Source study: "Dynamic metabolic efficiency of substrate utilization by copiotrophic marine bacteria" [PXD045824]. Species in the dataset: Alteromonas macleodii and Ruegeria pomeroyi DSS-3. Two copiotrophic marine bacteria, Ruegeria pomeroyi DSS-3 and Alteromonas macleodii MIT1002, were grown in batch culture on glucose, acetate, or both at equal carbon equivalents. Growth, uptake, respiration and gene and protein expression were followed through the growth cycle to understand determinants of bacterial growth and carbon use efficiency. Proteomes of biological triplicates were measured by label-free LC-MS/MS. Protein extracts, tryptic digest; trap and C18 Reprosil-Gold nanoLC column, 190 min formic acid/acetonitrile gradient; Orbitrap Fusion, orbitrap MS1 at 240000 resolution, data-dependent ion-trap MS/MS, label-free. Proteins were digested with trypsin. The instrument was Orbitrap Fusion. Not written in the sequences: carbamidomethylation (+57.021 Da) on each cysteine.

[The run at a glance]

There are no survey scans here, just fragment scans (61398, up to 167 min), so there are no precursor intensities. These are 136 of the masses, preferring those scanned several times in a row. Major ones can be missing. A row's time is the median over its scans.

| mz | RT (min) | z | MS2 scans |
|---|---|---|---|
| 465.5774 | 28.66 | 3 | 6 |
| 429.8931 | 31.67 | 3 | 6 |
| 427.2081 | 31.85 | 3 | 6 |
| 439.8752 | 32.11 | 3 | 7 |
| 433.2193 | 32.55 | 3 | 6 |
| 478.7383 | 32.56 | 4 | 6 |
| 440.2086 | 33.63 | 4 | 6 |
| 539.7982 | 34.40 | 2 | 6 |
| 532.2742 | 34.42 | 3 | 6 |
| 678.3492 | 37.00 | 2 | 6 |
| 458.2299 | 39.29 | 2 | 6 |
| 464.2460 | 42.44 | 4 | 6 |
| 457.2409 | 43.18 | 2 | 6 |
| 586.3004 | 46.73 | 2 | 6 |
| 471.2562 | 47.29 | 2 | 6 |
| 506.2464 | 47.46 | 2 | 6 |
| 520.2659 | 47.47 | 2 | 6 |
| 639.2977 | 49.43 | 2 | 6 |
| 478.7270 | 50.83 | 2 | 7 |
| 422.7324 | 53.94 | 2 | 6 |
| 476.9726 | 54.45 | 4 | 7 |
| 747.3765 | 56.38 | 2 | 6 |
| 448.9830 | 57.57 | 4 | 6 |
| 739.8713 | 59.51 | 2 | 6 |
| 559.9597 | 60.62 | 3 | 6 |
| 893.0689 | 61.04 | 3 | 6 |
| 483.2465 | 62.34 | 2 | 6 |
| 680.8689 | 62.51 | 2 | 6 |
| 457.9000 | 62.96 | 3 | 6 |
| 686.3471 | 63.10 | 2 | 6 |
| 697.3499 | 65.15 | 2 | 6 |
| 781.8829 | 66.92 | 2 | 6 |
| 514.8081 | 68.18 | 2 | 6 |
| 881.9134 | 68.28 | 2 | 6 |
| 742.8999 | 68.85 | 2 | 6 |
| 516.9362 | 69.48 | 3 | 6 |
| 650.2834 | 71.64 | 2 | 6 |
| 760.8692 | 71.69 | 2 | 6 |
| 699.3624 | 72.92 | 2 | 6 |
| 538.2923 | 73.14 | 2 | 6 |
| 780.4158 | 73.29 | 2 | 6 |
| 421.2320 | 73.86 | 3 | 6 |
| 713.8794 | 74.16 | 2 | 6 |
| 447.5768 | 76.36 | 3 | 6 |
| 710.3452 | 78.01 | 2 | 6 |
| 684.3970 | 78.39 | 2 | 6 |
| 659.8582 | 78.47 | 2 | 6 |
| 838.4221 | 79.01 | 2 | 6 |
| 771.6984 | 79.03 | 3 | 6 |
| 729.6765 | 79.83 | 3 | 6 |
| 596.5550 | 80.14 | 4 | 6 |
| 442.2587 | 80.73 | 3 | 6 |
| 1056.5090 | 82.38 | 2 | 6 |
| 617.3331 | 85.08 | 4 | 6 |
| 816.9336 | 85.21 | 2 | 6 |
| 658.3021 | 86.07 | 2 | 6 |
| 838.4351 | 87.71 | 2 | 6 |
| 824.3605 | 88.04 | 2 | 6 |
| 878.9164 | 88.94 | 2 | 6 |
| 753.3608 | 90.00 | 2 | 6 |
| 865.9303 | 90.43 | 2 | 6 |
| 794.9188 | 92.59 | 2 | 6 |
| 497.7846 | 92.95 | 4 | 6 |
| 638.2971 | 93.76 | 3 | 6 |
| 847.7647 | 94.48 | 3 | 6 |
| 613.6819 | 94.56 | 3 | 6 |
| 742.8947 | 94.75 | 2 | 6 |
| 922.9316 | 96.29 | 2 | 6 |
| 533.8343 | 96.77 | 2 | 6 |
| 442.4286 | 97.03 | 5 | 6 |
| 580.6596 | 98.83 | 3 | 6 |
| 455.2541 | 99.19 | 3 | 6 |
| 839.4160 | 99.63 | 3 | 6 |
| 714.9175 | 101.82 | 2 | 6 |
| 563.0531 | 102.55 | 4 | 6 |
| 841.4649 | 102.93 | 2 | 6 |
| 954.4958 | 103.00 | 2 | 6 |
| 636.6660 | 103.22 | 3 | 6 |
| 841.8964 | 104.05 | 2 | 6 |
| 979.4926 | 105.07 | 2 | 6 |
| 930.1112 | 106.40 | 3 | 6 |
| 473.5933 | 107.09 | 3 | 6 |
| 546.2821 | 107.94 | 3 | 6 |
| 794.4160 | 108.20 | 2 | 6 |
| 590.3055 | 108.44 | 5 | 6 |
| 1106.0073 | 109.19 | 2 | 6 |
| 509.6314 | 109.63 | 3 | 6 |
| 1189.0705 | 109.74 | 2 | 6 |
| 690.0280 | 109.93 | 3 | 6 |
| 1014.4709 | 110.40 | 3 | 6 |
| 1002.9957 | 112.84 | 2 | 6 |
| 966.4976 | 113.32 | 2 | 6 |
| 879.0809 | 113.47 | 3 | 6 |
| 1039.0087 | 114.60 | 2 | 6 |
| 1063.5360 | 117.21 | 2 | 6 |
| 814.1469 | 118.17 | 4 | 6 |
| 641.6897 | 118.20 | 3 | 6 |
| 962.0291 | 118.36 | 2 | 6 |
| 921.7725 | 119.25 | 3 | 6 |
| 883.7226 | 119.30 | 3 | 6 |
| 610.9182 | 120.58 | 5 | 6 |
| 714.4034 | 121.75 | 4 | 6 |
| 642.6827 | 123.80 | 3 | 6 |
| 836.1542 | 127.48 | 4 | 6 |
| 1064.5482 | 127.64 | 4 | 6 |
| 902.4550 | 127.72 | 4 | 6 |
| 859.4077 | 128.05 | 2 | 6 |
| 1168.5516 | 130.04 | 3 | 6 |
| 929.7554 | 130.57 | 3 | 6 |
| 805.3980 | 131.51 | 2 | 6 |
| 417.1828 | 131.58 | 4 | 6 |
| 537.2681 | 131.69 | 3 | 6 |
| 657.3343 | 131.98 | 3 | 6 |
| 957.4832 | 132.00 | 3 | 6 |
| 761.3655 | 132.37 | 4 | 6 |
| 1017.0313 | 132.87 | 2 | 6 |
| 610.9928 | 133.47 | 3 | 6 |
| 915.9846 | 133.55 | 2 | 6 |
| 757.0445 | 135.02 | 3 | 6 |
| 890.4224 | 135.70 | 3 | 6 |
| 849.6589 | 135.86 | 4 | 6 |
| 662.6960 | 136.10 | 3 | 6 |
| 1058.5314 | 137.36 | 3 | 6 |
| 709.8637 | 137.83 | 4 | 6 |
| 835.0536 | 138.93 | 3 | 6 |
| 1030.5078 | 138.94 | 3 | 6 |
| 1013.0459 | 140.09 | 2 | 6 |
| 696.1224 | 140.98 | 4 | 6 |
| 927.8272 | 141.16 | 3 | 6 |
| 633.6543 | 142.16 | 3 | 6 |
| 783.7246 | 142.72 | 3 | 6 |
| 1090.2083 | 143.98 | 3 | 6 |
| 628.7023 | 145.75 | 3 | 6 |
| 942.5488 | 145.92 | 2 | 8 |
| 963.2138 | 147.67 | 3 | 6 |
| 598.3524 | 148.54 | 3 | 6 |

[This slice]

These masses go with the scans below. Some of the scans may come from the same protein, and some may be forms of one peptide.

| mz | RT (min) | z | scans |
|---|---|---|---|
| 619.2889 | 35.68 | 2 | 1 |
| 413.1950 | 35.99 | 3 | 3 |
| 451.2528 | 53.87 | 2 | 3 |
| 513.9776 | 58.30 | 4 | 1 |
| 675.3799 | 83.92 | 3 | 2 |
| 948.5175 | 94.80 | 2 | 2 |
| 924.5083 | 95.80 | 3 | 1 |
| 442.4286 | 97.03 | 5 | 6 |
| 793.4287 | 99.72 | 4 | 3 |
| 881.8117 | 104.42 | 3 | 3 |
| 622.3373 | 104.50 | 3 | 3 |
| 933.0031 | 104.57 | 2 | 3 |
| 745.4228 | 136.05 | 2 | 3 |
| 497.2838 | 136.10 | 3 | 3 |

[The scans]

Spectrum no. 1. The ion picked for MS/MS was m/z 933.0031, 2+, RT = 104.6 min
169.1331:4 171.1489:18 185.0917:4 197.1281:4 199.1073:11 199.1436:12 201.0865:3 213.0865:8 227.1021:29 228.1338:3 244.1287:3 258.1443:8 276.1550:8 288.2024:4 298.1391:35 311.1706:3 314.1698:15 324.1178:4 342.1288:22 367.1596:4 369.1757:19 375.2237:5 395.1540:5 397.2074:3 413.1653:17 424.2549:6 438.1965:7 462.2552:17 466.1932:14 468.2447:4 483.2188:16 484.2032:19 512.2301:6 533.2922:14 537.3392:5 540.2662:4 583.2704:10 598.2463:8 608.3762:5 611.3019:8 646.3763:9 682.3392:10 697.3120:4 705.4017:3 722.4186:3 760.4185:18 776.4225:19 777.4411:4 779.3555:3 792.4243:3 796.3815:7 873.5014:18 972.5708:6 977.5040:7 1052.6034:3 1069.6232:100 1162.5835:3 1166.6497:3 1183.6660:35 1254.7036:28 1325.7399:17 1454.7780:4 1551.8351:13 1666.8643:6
Peak annotations: y2 +EK = 276.16, y3 +V = 375.22, y4 +S = 462.26, y5 +A = 533.29, y6 +L = 646.38, y7 +N = 760.42, y8 +L = 873.50, y9 +V = 972.57, y10 +P = 1069.62, y11 +N = 1183.67, y12 +A = 1254.70, y13 +A = 1325.74, y14 +E = 1454.78, y15 +P = 1551.84, y15(2+) = 776.42, y16 +D = 1666.86, b2 +VV = 199.14, b3 +D = 314.17, b5 +PE = 540.27, b6 +A = 611.30, b7 +A = 682.34, b8 +N = 796.38, y2-18 = 258.14, y10-17 = 1052.60, y11-17 = 1166.65, b8-17 = 779.36, a2 = 171.15, internal PV-28 = 169.13, internal DP-28 = 185.09, internal PV = 197.13, internal PE-28 = 199.11, internal EA = 201.09, internal DP = 213.09, internal PE = 227.10, internal LN = 228.13, internal PEA = 298.14, internal NPV = 311.17, internal DPE-18 = 324.12, internal DPE = 342.13, internal PEAA = 369.18, internal DPEA = 413.17, internal NPVL = 424.25, internal PEAAN = 483.22, internal PVLNL = 537.34, internal PVLNLA = 608.38
ID: VVDPEAANPVLNLASVEK 0.99
Protein: Succinate dehydrogenase flavoprotein subunit (sdhA, Q5LXE8)

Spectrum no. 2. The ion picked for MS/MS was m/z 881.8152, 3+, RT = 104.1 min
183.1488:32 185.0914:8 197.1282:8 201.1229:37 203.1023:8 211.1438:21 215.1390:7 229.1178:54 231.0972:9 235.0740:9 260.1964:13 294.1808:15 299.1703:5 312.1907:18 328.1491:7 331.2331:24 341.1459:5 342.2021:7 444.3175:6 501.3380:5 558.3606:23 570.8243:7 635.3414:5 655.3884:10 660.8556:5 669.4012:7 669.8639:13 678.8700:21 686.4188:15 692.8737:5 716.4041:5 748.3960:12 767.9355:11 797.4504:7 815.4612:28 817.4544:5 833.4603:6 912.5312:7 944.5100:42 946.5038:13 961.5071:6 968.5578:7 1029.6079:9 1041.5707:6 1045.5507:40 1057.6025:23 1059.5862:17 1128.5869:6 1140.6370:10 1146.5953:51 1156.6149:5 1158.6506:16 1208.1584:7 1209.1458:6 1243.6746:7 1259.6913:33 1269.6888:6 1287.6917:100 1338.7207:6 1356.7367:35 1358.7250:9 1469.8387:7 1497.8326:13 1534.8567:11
Peak annotations: y2 +LK = 260.20, y3 +A = 331.23, y4 +I = 444.32, y5 +G = 501.34, y6 +G = 558.36, y7 +Q = 686.42, y8 +E = 815.46, y10 +TE = 1045.55, y11 +T = 1146.60, y12 +L = 1259.69, y13 +P = 1356.74, y13(2+) = 678.87, y22(2+) = 1208.16, b2 +VE = 229.12, b3 +L = 342.20, b6 +SYR = 748.40, b8 +PV = 944.51, b9 +I = 1057.60, b10 +T = 1158.65, b11 +E = 1287.69, b12(2+) +P = 692.87, b13 +L = 1497.83, y8-18 = 797.45, y11-18 = 1128.59, y13-18 = 1338.72, y13-18(2+) = 669.86, b10-18 = 1140.64, b10-18(2+) = 570.82, b11-18 = 1269.69, b11-18(2+) = 635.34, a2 = 201.12, a9 = 1029.61, a13 = 1469.84, internal PL-28 = 183.15, internal TT-18 = 185.09, internal PV = 197.13, internal TT = 203.10, internal PL = 211.14, internal IT = 215.14, internal TE = 231.10, internal PLT-18 = 294.18, internal GGIA = 299.17, internal PLT = 312.19, internal TEP = 328.15
ID: VELSYRPVITEPLTTEEQGGIALK 0.99
Protein: Succinate dehydrogenase flavoprotein subunit (sdhA, Q5LXE8)

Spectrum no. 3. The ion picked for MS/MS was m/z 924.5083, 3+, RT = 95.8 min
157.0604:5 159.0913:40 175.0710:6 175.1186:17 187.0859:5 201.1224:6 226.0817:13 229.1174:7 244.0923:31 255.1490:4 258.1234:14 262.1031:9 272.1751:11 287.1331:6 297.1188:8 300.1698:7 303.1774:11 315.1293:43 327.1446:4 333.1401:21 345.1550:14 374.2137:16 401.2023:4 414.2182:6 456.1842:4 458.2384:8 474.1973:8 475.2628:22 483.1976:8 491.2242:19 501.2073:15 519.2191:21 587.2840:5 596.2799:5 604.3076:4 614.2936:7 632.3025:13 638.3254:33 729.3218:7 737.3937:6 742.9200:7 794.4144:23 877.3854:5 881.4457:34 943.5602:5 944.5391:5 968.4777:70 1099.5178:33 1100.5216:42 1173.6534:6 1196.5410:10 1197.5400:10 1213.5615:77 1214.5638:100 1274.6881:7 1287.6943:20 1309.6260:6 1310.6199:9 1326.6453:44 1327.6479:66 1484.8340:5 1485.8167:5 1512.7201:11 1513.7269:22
Compared with scan 2, the neutral mass is about 128.08 Da heavier. Shared peaks include that scan's b2 and b11. Moved by the same mass, divided by the ion's charge: scan 2's y8 to 943.56 (y9 here), y10 to 1173.65 (y11 here), y11 to 1274.69 (y12 here), y13 to 1484.83 (y14 here), y13(2+) to 742.92 (y14(2+) here).
Peak annotations: y9 = 943.56, y11 +TE = 1173.65, y12 +T = 1274.69, y14 +PL = 1484.83, y14(2+) = 742.92, b2 +VE = 229.12, b11 = 1287.69, b7-18(2+) = 414.22, a2 = 201.12
ID: VELSYRPVITEPLTTEEQGGIALKK 0.60
Protein: Succinate dehydrogenase flavoprotein subunit (sdhA, Q5LXE8), if the peptide is right
Further peaks fit a co-eluting peptide: SSSAWLNMSSGVYTAQR [z=2] - b2 = 175.07, y1 = 175.12, b3 = 262.10, y2 = 303.18, b4 = 333.14, y3 = 374.21, y4 = 475.26, b5 = 519.22, b6 = 632.30, y5 = 638.33, y6 = 737.39, y7 = 794.41, b8 = 877.39, y8 = 881.45, y9 = 968.48, y10 = 1099.52, y11 = 1213.56, y12 = 1326.65, y13 = 1512.72

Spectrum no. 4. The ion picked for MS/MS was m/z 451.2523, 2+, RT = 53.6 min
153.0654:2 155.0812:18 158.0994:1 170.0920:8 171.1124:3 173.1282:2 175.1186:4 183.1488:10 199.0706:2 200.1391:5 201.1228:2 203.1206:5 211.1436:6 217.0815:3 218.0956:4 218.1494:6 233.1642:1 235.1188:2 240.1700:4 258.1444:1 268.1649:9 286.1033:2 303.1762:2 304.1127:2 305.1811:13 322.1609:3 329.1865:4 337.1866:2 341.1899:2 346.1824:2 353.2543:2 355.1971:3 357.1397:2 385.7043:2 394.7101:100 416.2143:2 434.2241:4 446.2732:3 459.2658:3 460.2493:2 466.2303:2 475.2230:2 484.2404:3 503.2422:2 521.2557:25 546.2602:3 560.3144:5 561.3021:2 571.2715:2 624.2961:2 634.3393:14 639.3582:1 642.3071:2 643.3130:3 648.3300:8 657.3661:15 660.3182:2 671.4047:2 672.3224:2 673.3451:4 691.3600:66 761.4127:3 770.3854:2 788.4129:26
Peak annotations: y2 +AK = 218.15, y3 +S = 305.18, y4 +E = 434.22, y5 +S = 521.26, y6 +I = 634.34, y7 +G = 691.36, y7(2+) = 346.18, y8 +P = 788.41, y8(2+) = 394.71, b2 +LP = 211.14, b3 +G = 268.16, y2-18 = 200.14, y2-17 = 201.12, y4-18 = 416.21, y5-18 = 503.24, y7-18 = 673.35, y8-18(2+) = 385.70, a2 = 183.15, a3 = 240.17, internal PG = 155.08, internal GI = 171.11, internal SE-18 = 199.07, internal SE = 217.08, internal GIS = 258.14, internal SES-18 = 286.10, internal SES = 304.11, internal PGIS = 355.20, internal PGISE = 484.24, internal PGISES = 571.27
ID: LPGISESAK 0.99
Protein: Succinate dehydrogenase flavoprotein subunit (sdhA, Q5LXE8)
Further peaks fit a co-eluting peptide: AAISDAISR [z=2] - y1 = 175.12, y4 = 446.27, y5 = 561.30, y6 = 648.33, y7 = 761.41

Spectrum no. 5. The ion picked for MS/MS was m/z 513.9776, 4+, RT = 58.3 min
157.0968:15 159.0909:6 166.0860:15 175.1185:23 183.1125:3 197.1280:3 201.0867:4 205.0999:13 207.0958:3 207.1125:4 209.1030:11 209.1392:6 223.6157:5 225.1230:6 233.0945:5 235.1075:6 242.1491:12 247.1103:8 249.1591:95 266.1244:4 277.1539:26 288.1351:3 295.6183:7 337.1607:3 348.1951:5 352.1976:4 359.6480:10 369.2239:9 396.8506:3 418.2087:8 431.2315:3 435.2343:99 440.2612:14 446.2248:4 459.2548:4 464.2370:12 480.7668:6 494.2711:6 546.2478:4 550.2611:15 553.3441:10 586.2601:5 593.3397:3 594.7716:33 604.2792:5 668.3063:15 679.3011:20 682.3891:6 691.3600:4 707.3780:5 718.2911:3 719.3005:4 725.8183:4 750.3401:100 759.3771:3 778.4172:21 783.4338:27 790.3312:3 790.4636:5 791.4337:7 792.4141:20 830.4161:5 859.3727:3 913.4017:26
Peak annotations: y1 +R = 175.12, y4 +ENW = 604.28, y8(2+) = 546.25, y9(2+) +P = 594.77, y9(3+) = 396.85, y10(2+) +F = 668.31, y11(2+) +D = 725.82, b3 +GAH = 266.12, b4 +A = 337.16, b7 +HED = 718.29, b7(2+) = 359.65, y9-17(2+) = 586.26, imm. W = 159.09
ID: GAHAHEDFPTRDDENWR 0.99
Protein: Succinate dehydrogenase flavoprotein subunit (sdhA, Q5LXE8)
Further peaks fit a co-eluting peptide: LYAEDPYR [z=2] - b2 = 277.15, y3 = 435.23, y4 = 550.26, y5 = 679.30, y6 = 750.34, y7 = 913.40

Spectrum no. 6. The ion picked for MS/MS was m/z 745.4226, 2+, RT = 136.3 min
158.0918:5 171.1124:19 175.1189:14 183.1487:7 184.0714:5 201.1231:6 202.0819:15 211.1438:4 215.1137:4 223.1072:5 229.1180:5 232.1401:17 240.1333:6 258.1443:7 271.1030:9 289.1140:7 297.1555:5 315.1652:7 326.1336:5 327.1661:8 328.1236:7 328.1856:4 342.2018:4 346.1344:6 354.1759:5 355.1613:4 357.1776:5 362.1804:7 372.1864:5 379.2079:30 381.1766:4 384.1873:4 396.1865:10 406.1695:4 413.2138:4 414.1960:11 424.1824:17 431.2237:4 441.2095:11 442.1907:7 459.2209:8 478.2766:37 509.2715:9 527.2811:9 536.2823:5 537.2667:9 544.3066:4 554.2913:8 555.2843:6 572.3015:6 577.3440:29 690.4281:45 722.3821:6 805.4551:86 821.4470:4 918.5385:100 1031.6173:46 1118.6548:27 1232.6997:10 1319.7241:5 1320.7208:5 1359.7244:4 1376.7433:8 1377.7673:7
Peak annotations: y1 +R = 175.12, y2 +G = 232.14, y3 +F = 379.21, y4 +V = 478.28, y5 +V = 577.34, y6 +L = 690.43, y7 +D = 805.46, y8 +I = 918.54, y9 +L = 1031.62, y10 +S = 1118.65, y11 +N = 1232.70, y12 +S = 1319.72, y13 +G = 1376.74, b2 +LG = 171.11, b3 +S = 258.14, b4 +N = 372.19, b5 +S = 459.22, b6 +L = 572.30, y1-17 = 158.09, y2-17 = 215.11, y3-17 = 362.18, y13-17 = 1359.72, b3-18 = 240.13, b4-18 = 354.18, b4-17 = 355.16, b5-18 = 441.21, b5-17 = 442.19, b6-18 = 554.29, a5 = 431.22, a6 = 544.31, internal SN-18 = 184.07, internal SL = 201.12, internal SN = 202.08, internal ID = 229.12, internal SNS-18 = 271.10, internal SNS = 289.11, internal NSL-18 = 297.16, internal NSL = 315.17, internal DLV = 328.19, internal LID = 342.20, internal GSNS = 346.13, y12 M+1 = 1320.72
ID: LGSNSLIDLVVFGR 0.99
Protein: Succinate dehydrogenase flavoprotein subunit (sdhA, Q5LXE8)

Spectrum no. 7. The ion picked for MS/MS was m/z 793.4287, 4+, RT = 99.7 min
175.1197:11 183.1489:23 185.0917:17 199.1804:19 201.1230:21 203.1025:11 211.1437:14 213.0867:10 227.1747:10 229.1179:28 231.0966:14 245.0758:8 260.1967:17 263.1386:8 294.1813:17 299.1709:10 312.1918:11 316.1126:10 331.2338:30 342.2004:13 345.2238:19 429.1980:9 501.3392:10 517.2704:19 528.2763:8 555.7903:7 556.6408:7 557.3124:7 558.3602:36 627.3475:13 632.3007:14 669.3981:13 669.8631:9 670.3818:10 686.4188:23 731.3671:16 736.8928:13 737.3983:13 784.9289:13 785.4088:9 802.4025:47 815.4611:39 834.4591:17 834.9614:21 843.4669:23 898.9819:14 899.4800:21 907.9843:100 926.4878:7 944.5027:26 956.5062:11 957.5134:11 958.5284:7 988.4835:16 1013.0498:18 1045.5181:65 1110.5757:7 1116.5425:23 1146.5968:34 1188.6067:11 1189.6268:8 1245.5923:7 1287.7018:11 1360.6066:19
Compared with scan 2, the neutral mass is about 527.26 Da heavier. The peaks in common include that scan's b2, y2, y3, y5, y6, y7, y8 and y11.
Peak annotations: y2 +LK = 260.20, y3 +A = 331.23, y5 +GI = 501.34, y6 +G = 558.36, y7 +Q = 686.42, y8 +E = 815.46, y9 +E = 944.50, y11 +TT = 1146.60, b2 +VE = 229.12, b5 +GNK = 528.28, b6 +V = 627.35, b9 +ELS = 956.51, b15(2+) = 843.47, b16(2+) +E = 907.98, b18(2+) +PL = 1013.05, y7-17 = 669.40, y9-18 = 926.49, y13-18(2+) = 669.86, y15-17(2+) = 785.41, b15-18(2+) = 834.46, b16-18(2+) = 898.98, b16-17(2+) = 899.48, a2 = 201.12, internal PL-28 = 183.15, internal TT-18 = 185.09, internal TT = 203.10, internal PL = 211.14, internal TE-18 = 213.09, internal TE = 231.10, internal PLT-18 = 294.18, internal GGIA = 299.17, internal PLT = 312.19, internal VEL = 342.20, b15-18(2+) M+1 = 834.96, b9 M+1 = 957.51
ID: VEGNKVELSYRPVITEPLTTEEQGGIALK 0.99
Protein: Succinate dehydrogenase flavoprotein subunit (sdhA, Q5LXE8)

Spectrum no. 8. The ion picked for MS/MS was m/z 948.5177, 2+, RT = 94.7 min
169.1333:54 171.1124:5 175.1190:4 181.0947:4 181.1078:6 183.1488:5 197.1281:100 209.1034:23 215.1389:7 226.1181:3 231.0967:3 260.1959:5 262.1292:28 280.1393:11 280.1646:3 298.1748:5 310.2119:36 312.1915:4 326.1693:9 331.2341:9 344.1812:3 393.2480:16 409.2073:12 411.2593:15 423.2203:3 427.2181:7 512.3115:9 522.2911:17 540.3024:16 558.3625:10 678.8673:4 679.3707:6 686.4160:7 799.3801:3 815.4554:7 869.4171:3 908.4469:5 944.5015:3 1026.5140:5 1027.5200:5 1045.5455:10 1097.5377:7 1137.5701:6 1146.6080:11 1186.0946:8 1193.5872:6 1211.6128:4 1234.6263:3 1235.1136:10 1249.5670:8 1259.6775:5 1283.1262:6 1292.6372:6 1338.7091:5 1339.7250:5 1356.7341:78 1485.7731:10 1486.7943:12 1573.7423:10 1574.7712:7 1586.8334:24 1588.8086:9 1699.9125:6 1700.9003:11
Against scan 2, this peptide measures about 747.40 Da lighter. Shared peaks include that scan's y6, y7, y8, y10, y11, y12, y13 and y13(2+). Moved by the same mass: that scan's b11 to 540.30 (b5 here).
Peak annotations: y2 +LK = 260.20, y3 +A = 331.23, y6 +GGI = 558.36, y7 +Q = 686.42, y8 +E = 815.46, y9 +E = 944.50, y10 +T = 1045.55, y11 +T = 1146.61, y12 +L = 1259.68, y13 +P = 1356.73, y13(2+) = 678.87, y14 +E = 1485.77, y15 +T = 1586.83, y16 +I = 1699.91, b2 +PV = 197.13, b3 +I = 310.21, b4 +T = 411.26, b5 +E = 540.30, y13-18 = 1338.71, y13-17 = 1339.73, b4-18 = 393.25, b5-18 = 522.29, a2 = 169.13, internal GI = 171.11, internal IT = 215.14, internal TE = 231.10, internal PLT = 312.19, internal ITE-18 = 326.17, internal ITE = 344.18, y13(2+) M+1 = 679.37
ID: PVITEPLTTEEQGGIALK 0.99
Protein: Succinate dehydrogenase flavoprotein subunit (sdhA, Q5LXE8)

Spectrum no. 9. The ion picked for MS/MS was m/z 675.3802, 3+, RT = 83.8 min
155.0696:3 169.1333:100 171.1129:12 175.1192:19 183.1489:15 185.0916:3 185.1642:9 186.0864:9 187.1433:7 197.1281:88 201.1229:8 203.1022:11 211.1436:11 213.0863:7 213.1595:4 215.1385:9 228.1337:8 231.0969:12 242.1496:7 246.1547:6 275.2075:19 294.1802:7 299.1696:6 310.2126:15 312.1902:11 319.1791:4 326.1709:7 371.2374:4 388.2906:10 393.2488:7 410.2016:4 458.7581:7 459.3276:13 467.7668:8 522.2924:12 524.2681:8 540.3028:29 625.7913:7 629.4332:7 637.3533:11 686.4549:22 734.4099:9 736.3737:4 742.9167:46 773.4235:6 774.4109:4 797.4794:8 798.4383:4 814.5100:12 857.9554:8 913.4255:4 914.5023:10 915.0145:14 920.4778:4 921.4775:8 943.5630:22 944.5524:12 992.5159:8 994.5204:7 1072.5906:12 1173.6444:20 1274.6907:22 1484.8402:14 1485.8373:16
Relative to scan 8, the neutral mass is about 128.10 Da heavier. The peaks in common include that scan's b2, b3 and b5. Moved by the same mass: scan 8's y2 to 388.29 (y3 here), y3 to 459.33 (y4 here), y6 to 686.45 (y7 here), y7 to 814.51 (y8 here), y8 to 943.56 (y9 here).
Peak annotations: y2 +KK = 275.21, y3 +L = 388.29, y4 +A = 459.33, y6 +GI = 629.43, y7 +G = 686.45, y8 +Q = 814.51, y9 +E = 943.56, y10 +E = 1072.59, y11 +T = 1173.64, y12 +T = 1274.69, y14 +PL = 1484.84, y14(2+) = 742.92, y16(2+) +TE = 857.96, y17(2+) +I = 914.50, b2 +PV = 197.13, b3 +I = 310.21, b5 +TE = 540.30, b6 +P = 637.35, y8-17 = 797.48, y14-17(2+) = 734.41, y15-18(2+) = 798.44, b4-18 = 393.25, b5-18 = 522.29, a2 = 169.13, internal GI = 171.11, internal PL-28 = 183.15, internal TT-18 = 185.09, internal VI-28 = 185.16, internal QG = 186.09, internal IT-28 = 187.14, internal TT = 203.10, internal PL = 211.14, internal TE-18 = 213.09, internal VI = 213.16, internal IT = 215.14, internal GGI = 228.13, internal TE = 231.10, internal GIA = 242.15, internal PLT-18 = 294.18, internal GGIA = 299.17, internal PLT = 312.19, y14 M+1 = 1485.84
ID: PVITEPLTTEEQGGIALKK 0.99
Protein: Succinate dehydrogenase flavoprotein subunit (sdhA, Q5LXE8)

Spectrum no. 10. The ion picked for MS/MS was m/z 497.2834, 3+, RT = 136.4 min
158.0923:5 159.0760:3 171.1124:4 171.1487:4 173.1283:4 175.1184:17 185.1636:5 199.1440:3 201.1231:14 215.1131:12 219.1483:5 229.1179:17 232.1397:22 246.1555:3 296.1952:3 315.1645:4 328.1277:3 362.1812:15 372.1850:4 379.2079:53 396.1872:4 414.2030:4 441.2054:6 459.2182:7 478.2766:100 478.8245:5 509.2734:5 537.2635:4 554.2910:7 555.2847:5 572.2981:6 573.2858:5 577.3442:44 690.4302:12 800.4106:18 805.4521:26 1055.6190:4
Same neutral mass as scan 6, in a different charge state and at about the same time. Recurring here: scan 6's b6, y1, y2, y3, y4, y5, y6 and y7.
Peak annotations: y1 +R = 175.12, y2 +G = 232.14, y3 +F = 379.21, y4 +V = 478.28, y5 +V = 577.34, y6 +L = 690.43, y7 +D = 805.45, b2 +LG = 171.11, b4 +SN = 372.19, b5 +S = 459.22, b6 +L = 572.30, b8 +ID = 800.41, y1-17 = 158.09, y2-17 = 215.11, y3-17 = 362.18, b5-18 = 441.21, b6-18 = 554.29, internal VV-28 = 171.15, internal SL-28 = 173.13, internal VV = 199.14, internal SL = 201.12, internal ID = 229.12, internal NSL = 315.16
ID: LGSNSLIDLVVFGR 0.99
Protein: Succinate dehydrogenase flavoprotein subunit (sdhA, Q5LXE8)

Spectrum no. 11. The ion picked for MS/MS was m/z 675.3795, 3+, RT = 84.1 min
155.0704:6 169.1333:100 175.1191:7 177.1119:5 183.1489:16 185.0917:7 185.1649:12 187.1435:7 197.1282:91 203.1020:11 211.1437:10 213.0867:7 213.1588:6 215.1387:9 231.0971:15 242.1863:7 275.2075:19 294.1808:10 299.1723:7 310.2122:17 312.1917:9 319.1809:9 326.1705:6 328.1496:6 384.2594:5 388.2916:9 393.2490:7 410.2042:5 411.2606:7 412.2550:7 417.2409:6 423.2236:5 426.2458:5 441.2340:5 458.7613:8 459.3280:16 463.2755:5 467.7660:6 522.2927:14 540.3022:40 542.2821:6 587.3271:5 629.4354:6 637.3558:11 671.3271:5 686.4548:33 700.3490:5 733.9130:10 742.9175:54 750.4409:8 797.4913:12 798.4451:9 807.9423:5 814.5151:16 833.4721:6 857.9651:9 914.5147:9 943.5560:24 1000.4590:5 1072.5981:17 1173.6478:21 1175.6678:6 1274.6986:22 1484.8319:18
The same precursor as scan 9 and at about the same time. Recurring here: scan 9's y9, y10, y11, y12, y14, y14(2+), y16(2+) and y17(2+).
Peak annotations: y2 +KK = 275.21, y3 +L = 388.29, y4 +A = 459.33, y6 +GI = 629.44, y7 +G = 686.45, y8 +Q = 814.52, y9 +E = 943.56, y10 +E = 1072.60, y11 +T = 1173.65, y11(2+) = 587.33, y12 +T = 1274.70, y14 +PL = 1484.83, y14(2+) = 742.92, y16(2+) +TE = 857.97, y17(2+) +I = 914.51, b2 +PV = 197.13, b3 +I = 310.21, b4 +T = 411.26, b5 +E = 540.30, b6 +P = 637.36, b7 +L = 750.44, y8-17 = 797.49, y9-18(2+) = 463.28, y14-18(2+) = 733.91, b4-18 = 393.25, b5-18 = 522.29, b8-18 = 833.47, a2 = 169.13, internal PL-28 = 183.15, internal TT-18 = 185.09, internal VI-28 = 185.16, internal IT-28 = 187.14, internal TT = 203.10, internal PL = 211.14, internal TE-18 = 213.09, internal VI = 213.16, internal IT = 215.14, internal TE = 231.10, internal LK = 242.19, internal PLT-18 = 294.18, internal GGIA = 299.17, internal PLT = 312.19, internal TEP = 328.15, internal ITEP = 441.23, internal PLTTE = 542.28, internal PLTTEE = 671.33
ID: PVITEPLTTEEQGGIALKK 0.99
Protein: Succinate dehydrogenase flavoprotein subunit (sdhA, Q5LXE8)

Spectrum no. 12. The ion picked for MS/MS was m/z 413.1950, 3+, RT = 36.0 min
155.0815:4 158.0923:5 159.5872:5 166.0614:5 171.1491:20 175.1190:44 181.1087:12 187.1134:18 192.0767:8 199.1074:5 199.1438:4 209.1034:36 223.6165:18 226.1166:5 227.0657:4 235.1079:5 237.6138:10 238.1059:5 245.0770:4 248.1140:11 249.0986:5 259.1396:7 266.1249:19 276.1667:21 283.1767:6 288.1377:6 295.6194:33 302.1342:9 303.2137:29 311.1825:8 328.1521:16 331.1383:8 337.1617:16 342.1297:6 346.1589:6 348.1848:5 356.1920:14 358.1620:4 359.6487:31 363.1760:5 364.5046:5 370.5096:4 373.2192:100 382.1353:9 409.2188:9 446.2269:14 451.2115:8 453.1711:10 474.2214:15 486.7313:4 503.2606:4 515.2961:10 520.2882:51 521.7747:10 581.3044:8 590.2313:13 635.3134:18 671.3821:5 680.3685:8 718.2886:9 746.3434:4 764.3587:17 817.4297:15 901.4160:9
Relative to scan 5, the neutral mass is about 815.32 Da lighter. Shared peaks include that scan's b3, b4, b7, b7(2+) and y1. Shifted by that mass, divided by the ion's charge: scan 5's y9(2+) to 187.11 (y3(2+) here).
Peak annotations: y1 +R = 175.12, y2 +T = 276.17, y3 +P = 373.22, y3(2+) = 187.11, y4 +F = 520.29, y5 +D = 635.31, y6 +E = 764.36, y7 +H = 901.42, y7(2+) = 451.21, y8(2+) +A = 486.73, y9(3+) +H = 370.51, b3 +GAH = 266.12, b4 +A = 337.16, b5 +H = 474.22, b5(2+) = 237.61, b6(2+) +E = 302.13, b7 +D = 718.29, b7(2+) = 359.65, y1-17 = 158.09, y2-17 = 259.14, y3-17 = 356.19, y4-17 = 503.26, y6-18 = 746.34, b3-18 = 248.11, a5 = 446.23, internal AH-28 = 181.11, internal PT = 199.11, internal AH = 209.10, internal ED-18 = 227.07, internal ED = 245.08, internal HED = 382.14, internal AHED = 453.17
ID: GAHAHEDFPTR 0.99
Protein: Succinate dehydrogenase flavoprotein subunit (sdhA, Q5LXE8)

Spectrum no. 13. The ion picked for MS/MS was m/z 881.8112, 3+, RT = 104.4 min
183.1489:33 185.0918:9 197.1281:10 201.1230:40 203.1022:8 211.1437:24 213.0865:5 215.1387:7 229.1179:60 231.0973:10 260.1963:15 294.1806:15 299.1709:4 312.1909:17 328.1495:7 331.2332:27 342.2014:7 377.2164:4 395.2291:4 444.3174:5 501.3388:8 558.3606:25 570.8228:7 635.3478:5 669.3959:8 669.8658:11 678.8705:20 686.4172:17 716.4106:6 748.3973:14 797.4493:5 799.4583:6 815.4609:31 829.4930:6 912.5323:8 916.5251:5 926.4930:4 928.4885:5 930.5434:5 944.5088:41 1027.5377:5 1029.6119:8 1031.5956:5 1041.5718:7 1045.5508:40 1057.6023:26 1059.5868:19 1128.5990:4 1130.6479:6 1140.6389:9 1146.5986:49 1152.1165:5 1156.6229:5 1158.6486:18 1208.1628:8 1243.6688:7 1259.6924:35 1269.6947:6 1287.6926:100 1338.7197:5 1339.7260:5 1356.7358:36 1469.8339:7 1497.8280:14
Same precursor as scan 2 and at about the same time. The peaks in common include scan 2's y7, y8, y10, y11, y12, y13, y13(2+) and y22(2+).
Peak annotations: y2 +LK = 260.20, y3 +A = 331.23, y4 +I = 444.32, y5 +G = 501.34, y6 +G = 558.36, y7 +Q = 686.42, y8 +E = 815.46, y10 +TE = 1045.55, y11 +T = 1146.60, y12 +L = 1259.69, y13 +P = 1356.74, y13(2+) = 678.87, y22(2+) = 1208.16, b2 +VE = 229.12, b3 +L = 342.20, b6 +SYR = 748.40, b9 +PVI = 1057.60, b10 +T = 1158.65, b11 +E = 1287.69, b13 +PL = 1497.83, y7-17 = 669.40, y8-18 = 797.45, y10-18 = 1027.54, y13-18 = 1338.72, y13-18(2+) = 669.87, b10-18 = 1140.64, b10-18(2+) = 570.82, b11-18(2+) = 635.35, a2 = 201.12, a9 = 1029.61, a10 = 1130.65, a13 = 1469.83, internal PL-28 = 183.15, internal TT-18 = 185.09, internal PV = 197.13, internal TT = 203.10, internal PL = 211.14, internal TE-18 = 213.09, internal IT = 215.14, internal TE = 231.10, internal PLT-18 = 294.18, internal GGIA = 299.17, internal PLT = 312.19, internal TEP = 328.15, y13-18 M+1 = 1339.73
ID: VELSYRPVITEPLTTEEQGGIALK 0.99
Protein: Succinate dehydrogenase flavoprotein subunit (sdhA, Q5LXE8)

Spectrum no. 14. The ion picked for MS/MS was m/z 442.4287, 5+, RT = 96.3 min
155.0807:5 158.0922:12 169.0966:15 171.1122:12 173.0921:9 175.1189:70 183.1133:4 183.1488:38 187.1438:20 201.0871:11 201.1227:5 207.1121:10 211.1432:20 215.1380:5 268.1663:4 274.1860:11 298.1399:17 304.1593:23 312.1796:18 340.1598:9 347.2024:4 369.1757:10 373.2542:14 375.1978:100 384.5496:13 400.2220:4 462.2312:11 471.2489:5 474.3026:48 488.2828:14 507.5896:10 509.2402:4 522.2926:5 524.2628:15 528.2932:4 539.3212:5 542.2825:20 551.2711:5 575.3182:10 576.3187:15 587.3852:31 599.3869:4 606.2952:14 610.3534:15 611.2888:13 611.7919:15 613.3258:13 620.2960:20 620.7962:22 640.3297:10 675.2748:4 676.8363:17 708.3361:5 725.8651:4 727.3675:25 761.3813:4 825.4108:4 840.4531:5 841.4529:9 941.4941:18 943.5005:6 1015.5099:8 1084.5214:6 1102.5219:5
Peak annotations: y1 +R = 175.12, y2 +E = 304.16, y3 +A = 375.20, y4 +L = 488.28, b6 = 675.27, b9 +LNL = 1015.51, b10 +S = 1102.52, b11(2+) +H = 620.30, b12(2+) +L = 676.84, b14(3+) +PA = 507.59, b15(2+) +E = 825.41, y1-17 = 158.09, y4-17 = 471.25, y5-17 = 542.28, b10-18 = 1084.52, b11-18(2+) = 611.29, b11-17(2+) = 611.79, internal PAE = 298.14, internal PAEA = 369.18, b11(2+) M+1 = 620.80
ID: DGDHIHLNLSHLPAEALAER 0.99
Protein: Succinate dehydrogenase flavoprotein subunit (sdhA, Q5LXE8)
Further peaks fit a co-eluting peptide: GIPLTLNAVMHR [z=3] - b2 = 171.11, b3 = 268.17, y2 = 312.18, y5 = 613.33, y6 = 727.37, y7 = 840.45, y8 = 941.49

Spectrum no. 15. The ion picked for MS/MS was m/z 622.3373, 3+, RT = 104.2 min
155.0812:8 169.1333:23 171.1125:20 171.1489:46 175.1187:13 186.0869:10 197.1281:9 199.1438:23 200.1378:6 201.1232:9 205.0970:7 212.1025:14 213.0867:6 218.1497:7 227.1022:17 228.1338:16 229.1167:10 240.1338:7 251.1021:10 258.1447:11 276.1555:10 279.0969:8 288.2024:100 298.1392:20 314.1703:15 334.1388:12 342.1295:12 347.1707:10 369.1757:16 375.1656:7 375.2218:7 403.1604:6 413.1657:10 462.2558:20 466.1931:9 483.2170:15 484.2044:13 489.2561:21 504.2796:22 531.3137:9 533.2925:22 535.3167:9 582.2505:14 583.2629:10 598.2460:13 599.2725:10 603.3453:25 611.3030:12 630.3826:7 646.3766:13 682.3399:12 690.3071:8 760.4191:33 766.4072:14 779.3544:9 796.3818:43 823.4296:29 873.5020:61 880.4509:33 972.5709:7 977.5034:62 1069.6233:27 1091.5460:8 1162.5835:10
Same neutral mass as scan 1, at another charge and at about the same time. The peaks in common include that scan's y3, y4, y5, y6, y7, y8, y9 and y10.
Peak annotations: y2 +EK = 276.16, y3 +V = 375.22, y4 +S = 462.26, y5 +A = 533.29, y6 +L = 646.38, y7 +N = 760.42, y8 +L = 873.50, y9 +V = 972.57, y10 +P = 1069.62, y10(2+) = 535.32, b2 +VV = 199.14, b3 +D = 314.17, b6 +PEA = 611.30, b7 +A = 682.34, b8 +N = 796.38, y2-18 = 258.14, b8-17 = 779.35, a2 = 171.15, internal PEA = 298.14, internal DPE = 342.13, internal PEAA = 369.18, internal DPEA = 413.17, internal PEAAN = 483.22
ID: VVDPEAANPVLNLASVEK 0.99
Protein: Succinate dehydrogenase flavoprotein subunit (sdhA, Q5LXE8)
Further peaks fit a co-eluting peptide: AVFGESIANPGGYVTDIR [z=3] - b2 = 171.11, y1 = 175.12, y2 = 288.20, y4 = 504.28, y5 = 603.35, y6 = 766.41, y7 = 823.43, y8 = 880.45, y9 = 977.50, y10 = 1091.55, y11 = 1162.58

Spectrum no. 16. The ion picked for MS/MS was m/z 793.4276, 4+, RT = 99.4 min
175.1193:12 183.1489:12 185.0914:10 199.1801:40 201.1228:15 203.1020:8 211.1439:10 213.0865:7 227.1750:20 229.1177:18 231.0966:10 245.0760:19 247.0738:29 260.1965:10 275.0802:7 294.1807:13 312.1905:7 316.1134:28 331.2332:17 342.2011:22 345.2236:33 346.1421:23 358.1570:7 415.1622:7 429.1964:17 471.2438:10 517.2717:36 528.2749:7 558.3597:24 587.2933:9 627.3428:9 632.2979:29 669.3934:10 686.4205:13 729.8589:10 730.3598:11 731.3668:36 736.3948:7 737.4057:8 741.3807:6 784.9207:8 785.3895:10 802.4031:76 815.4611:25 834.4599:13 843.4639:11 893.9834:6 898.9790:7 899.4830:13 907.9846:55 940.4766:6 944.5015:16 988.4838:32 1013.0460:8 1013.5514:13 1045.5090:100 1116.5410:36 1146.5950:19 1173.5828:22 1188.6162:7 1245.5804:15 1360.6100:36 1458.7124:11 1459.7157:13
Same precursor as scan 7 and at about the same time. Shared peaks include scan 7's b18(2+), y2, y3, y6, y7, y8, y9 and y11.
Peak annotations: y2 +LK = 260.20, y3 +A = 331.23, y6 +GGI = 558.36, y7 +Q = 686.42, y8 +E = 815.46, y9 +E = 944.50, y11 +TT = 1146.60, b2 +VE = 229.12, b5 +GNK = 528.27, b6 +V = 627.34, b13(2+) = 736.39, b15(2+) +IT = 843.46, b16(2+) +E = 907.98, b18(2+) +PL = 1013.05, y7-17 = 669.39, b15-18(2+) = 834.46, b16-18(2+) = 898.98, a2 = 201.12, internal PLT-18 = 294.18, internal PLT = 312.19, internal VEL = 342.20, b16-18(2+) M+1 = 899.48, b18(2+) M+1 = 1013.55
ID: VEGNKVELSYRPVITEPLTTEEQGGIALK 0.90
Protein: Succinate dehydrogenase flavoprotein subunit (sdhA, Q5LXE8)
Further peaks fit a co-eluting peptide: MDVISVNCPSTPSTFHLMNAR [z=3] - y1 = 175.12, b2 = 247.07, b3 = 346.14, y6 = 741.38, y10 = 1173.58, y13 = 1458.71

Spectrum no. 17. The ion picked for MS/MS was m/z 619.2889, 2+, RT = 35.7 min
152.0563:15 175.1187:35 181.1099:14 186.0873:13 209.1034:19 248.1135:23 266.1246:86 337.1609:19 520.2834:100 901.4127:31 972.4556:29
Same neutral mass as scan 12, at another charge and at about the same time. Shared peaks include scan 12's b3, b4, y1, y4 and y7.
Peak annotations: y1 +R = 175.12, y4 +FPT = 520.28, y7 +HED = 901.41, y8 +A = 972.46, b3 +GAH = 266.12, b4 +A = 337.16, b3-18 = 248.11, internal AH-28 = 181.11, internal AH = 209.10
ID: GAHAHEDFPTR 0.90
Protein: Succinate dehydrogenase flavoprotein subunit (sdhA, Q5LXE8)

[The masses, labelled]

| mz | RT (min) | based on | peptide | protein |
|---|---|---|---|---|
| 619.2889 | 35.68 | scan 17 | GAHAHEDFPTR | sdhA |
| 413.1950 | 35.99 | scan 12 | GAHAHEDFPTR | sdhA |
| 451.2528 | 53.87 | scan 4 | LPGISESAK | sdhA |
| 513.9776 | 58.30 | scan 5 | GAHAHEDFPTRDDENWR | sdhA |
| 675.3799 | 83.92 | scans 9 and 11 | PVITEPLTTEEQGGIALKK | sdhA |
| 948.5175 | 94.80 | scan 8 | PVITEPLTTEEQGGIALK | sdhA |
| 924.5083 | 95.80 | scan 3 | VELSYRPVITEPLTTEEQGGIALKK (uncertain) | sdhA, if the peptide is right |
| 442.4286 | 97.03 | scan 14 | DGDHIHLNLSHLPAEALAER | sdhA |
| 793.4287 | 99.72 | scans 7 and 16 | VEGNKVELSYRPVITEPLTTEEQGGIALK | sdhA |
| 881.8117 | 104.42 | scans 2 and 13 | VELSYRPVITEPLTTEEQGGIALK | sdhA |
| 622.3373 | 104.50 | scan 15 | VVDPEAANPVLNLASVEK | sdhA |
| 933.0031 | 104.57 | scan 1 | VVDPEAANPVLNLASVEK | sdhA |
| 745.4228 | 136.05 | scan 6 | LGSNSLIDLVVFGR | sdhA |
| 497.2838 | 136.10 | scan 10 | LGSNSLIDLVVFGR | sdhA |

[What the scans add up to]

- Scans 1, 2, 4, 5, 6, 7, 8, 9, 10, 11, 12, 13, 14, 15, 16 and 17: 10 peptides of Succinate dehydrogenase flavoprotein subunit (sdhA, Q5LXE8). These scans cover residues 310-338, 403-416, 425-442, 541-557 and 564-593 of its 601 residues. Scan 3 may belong here too.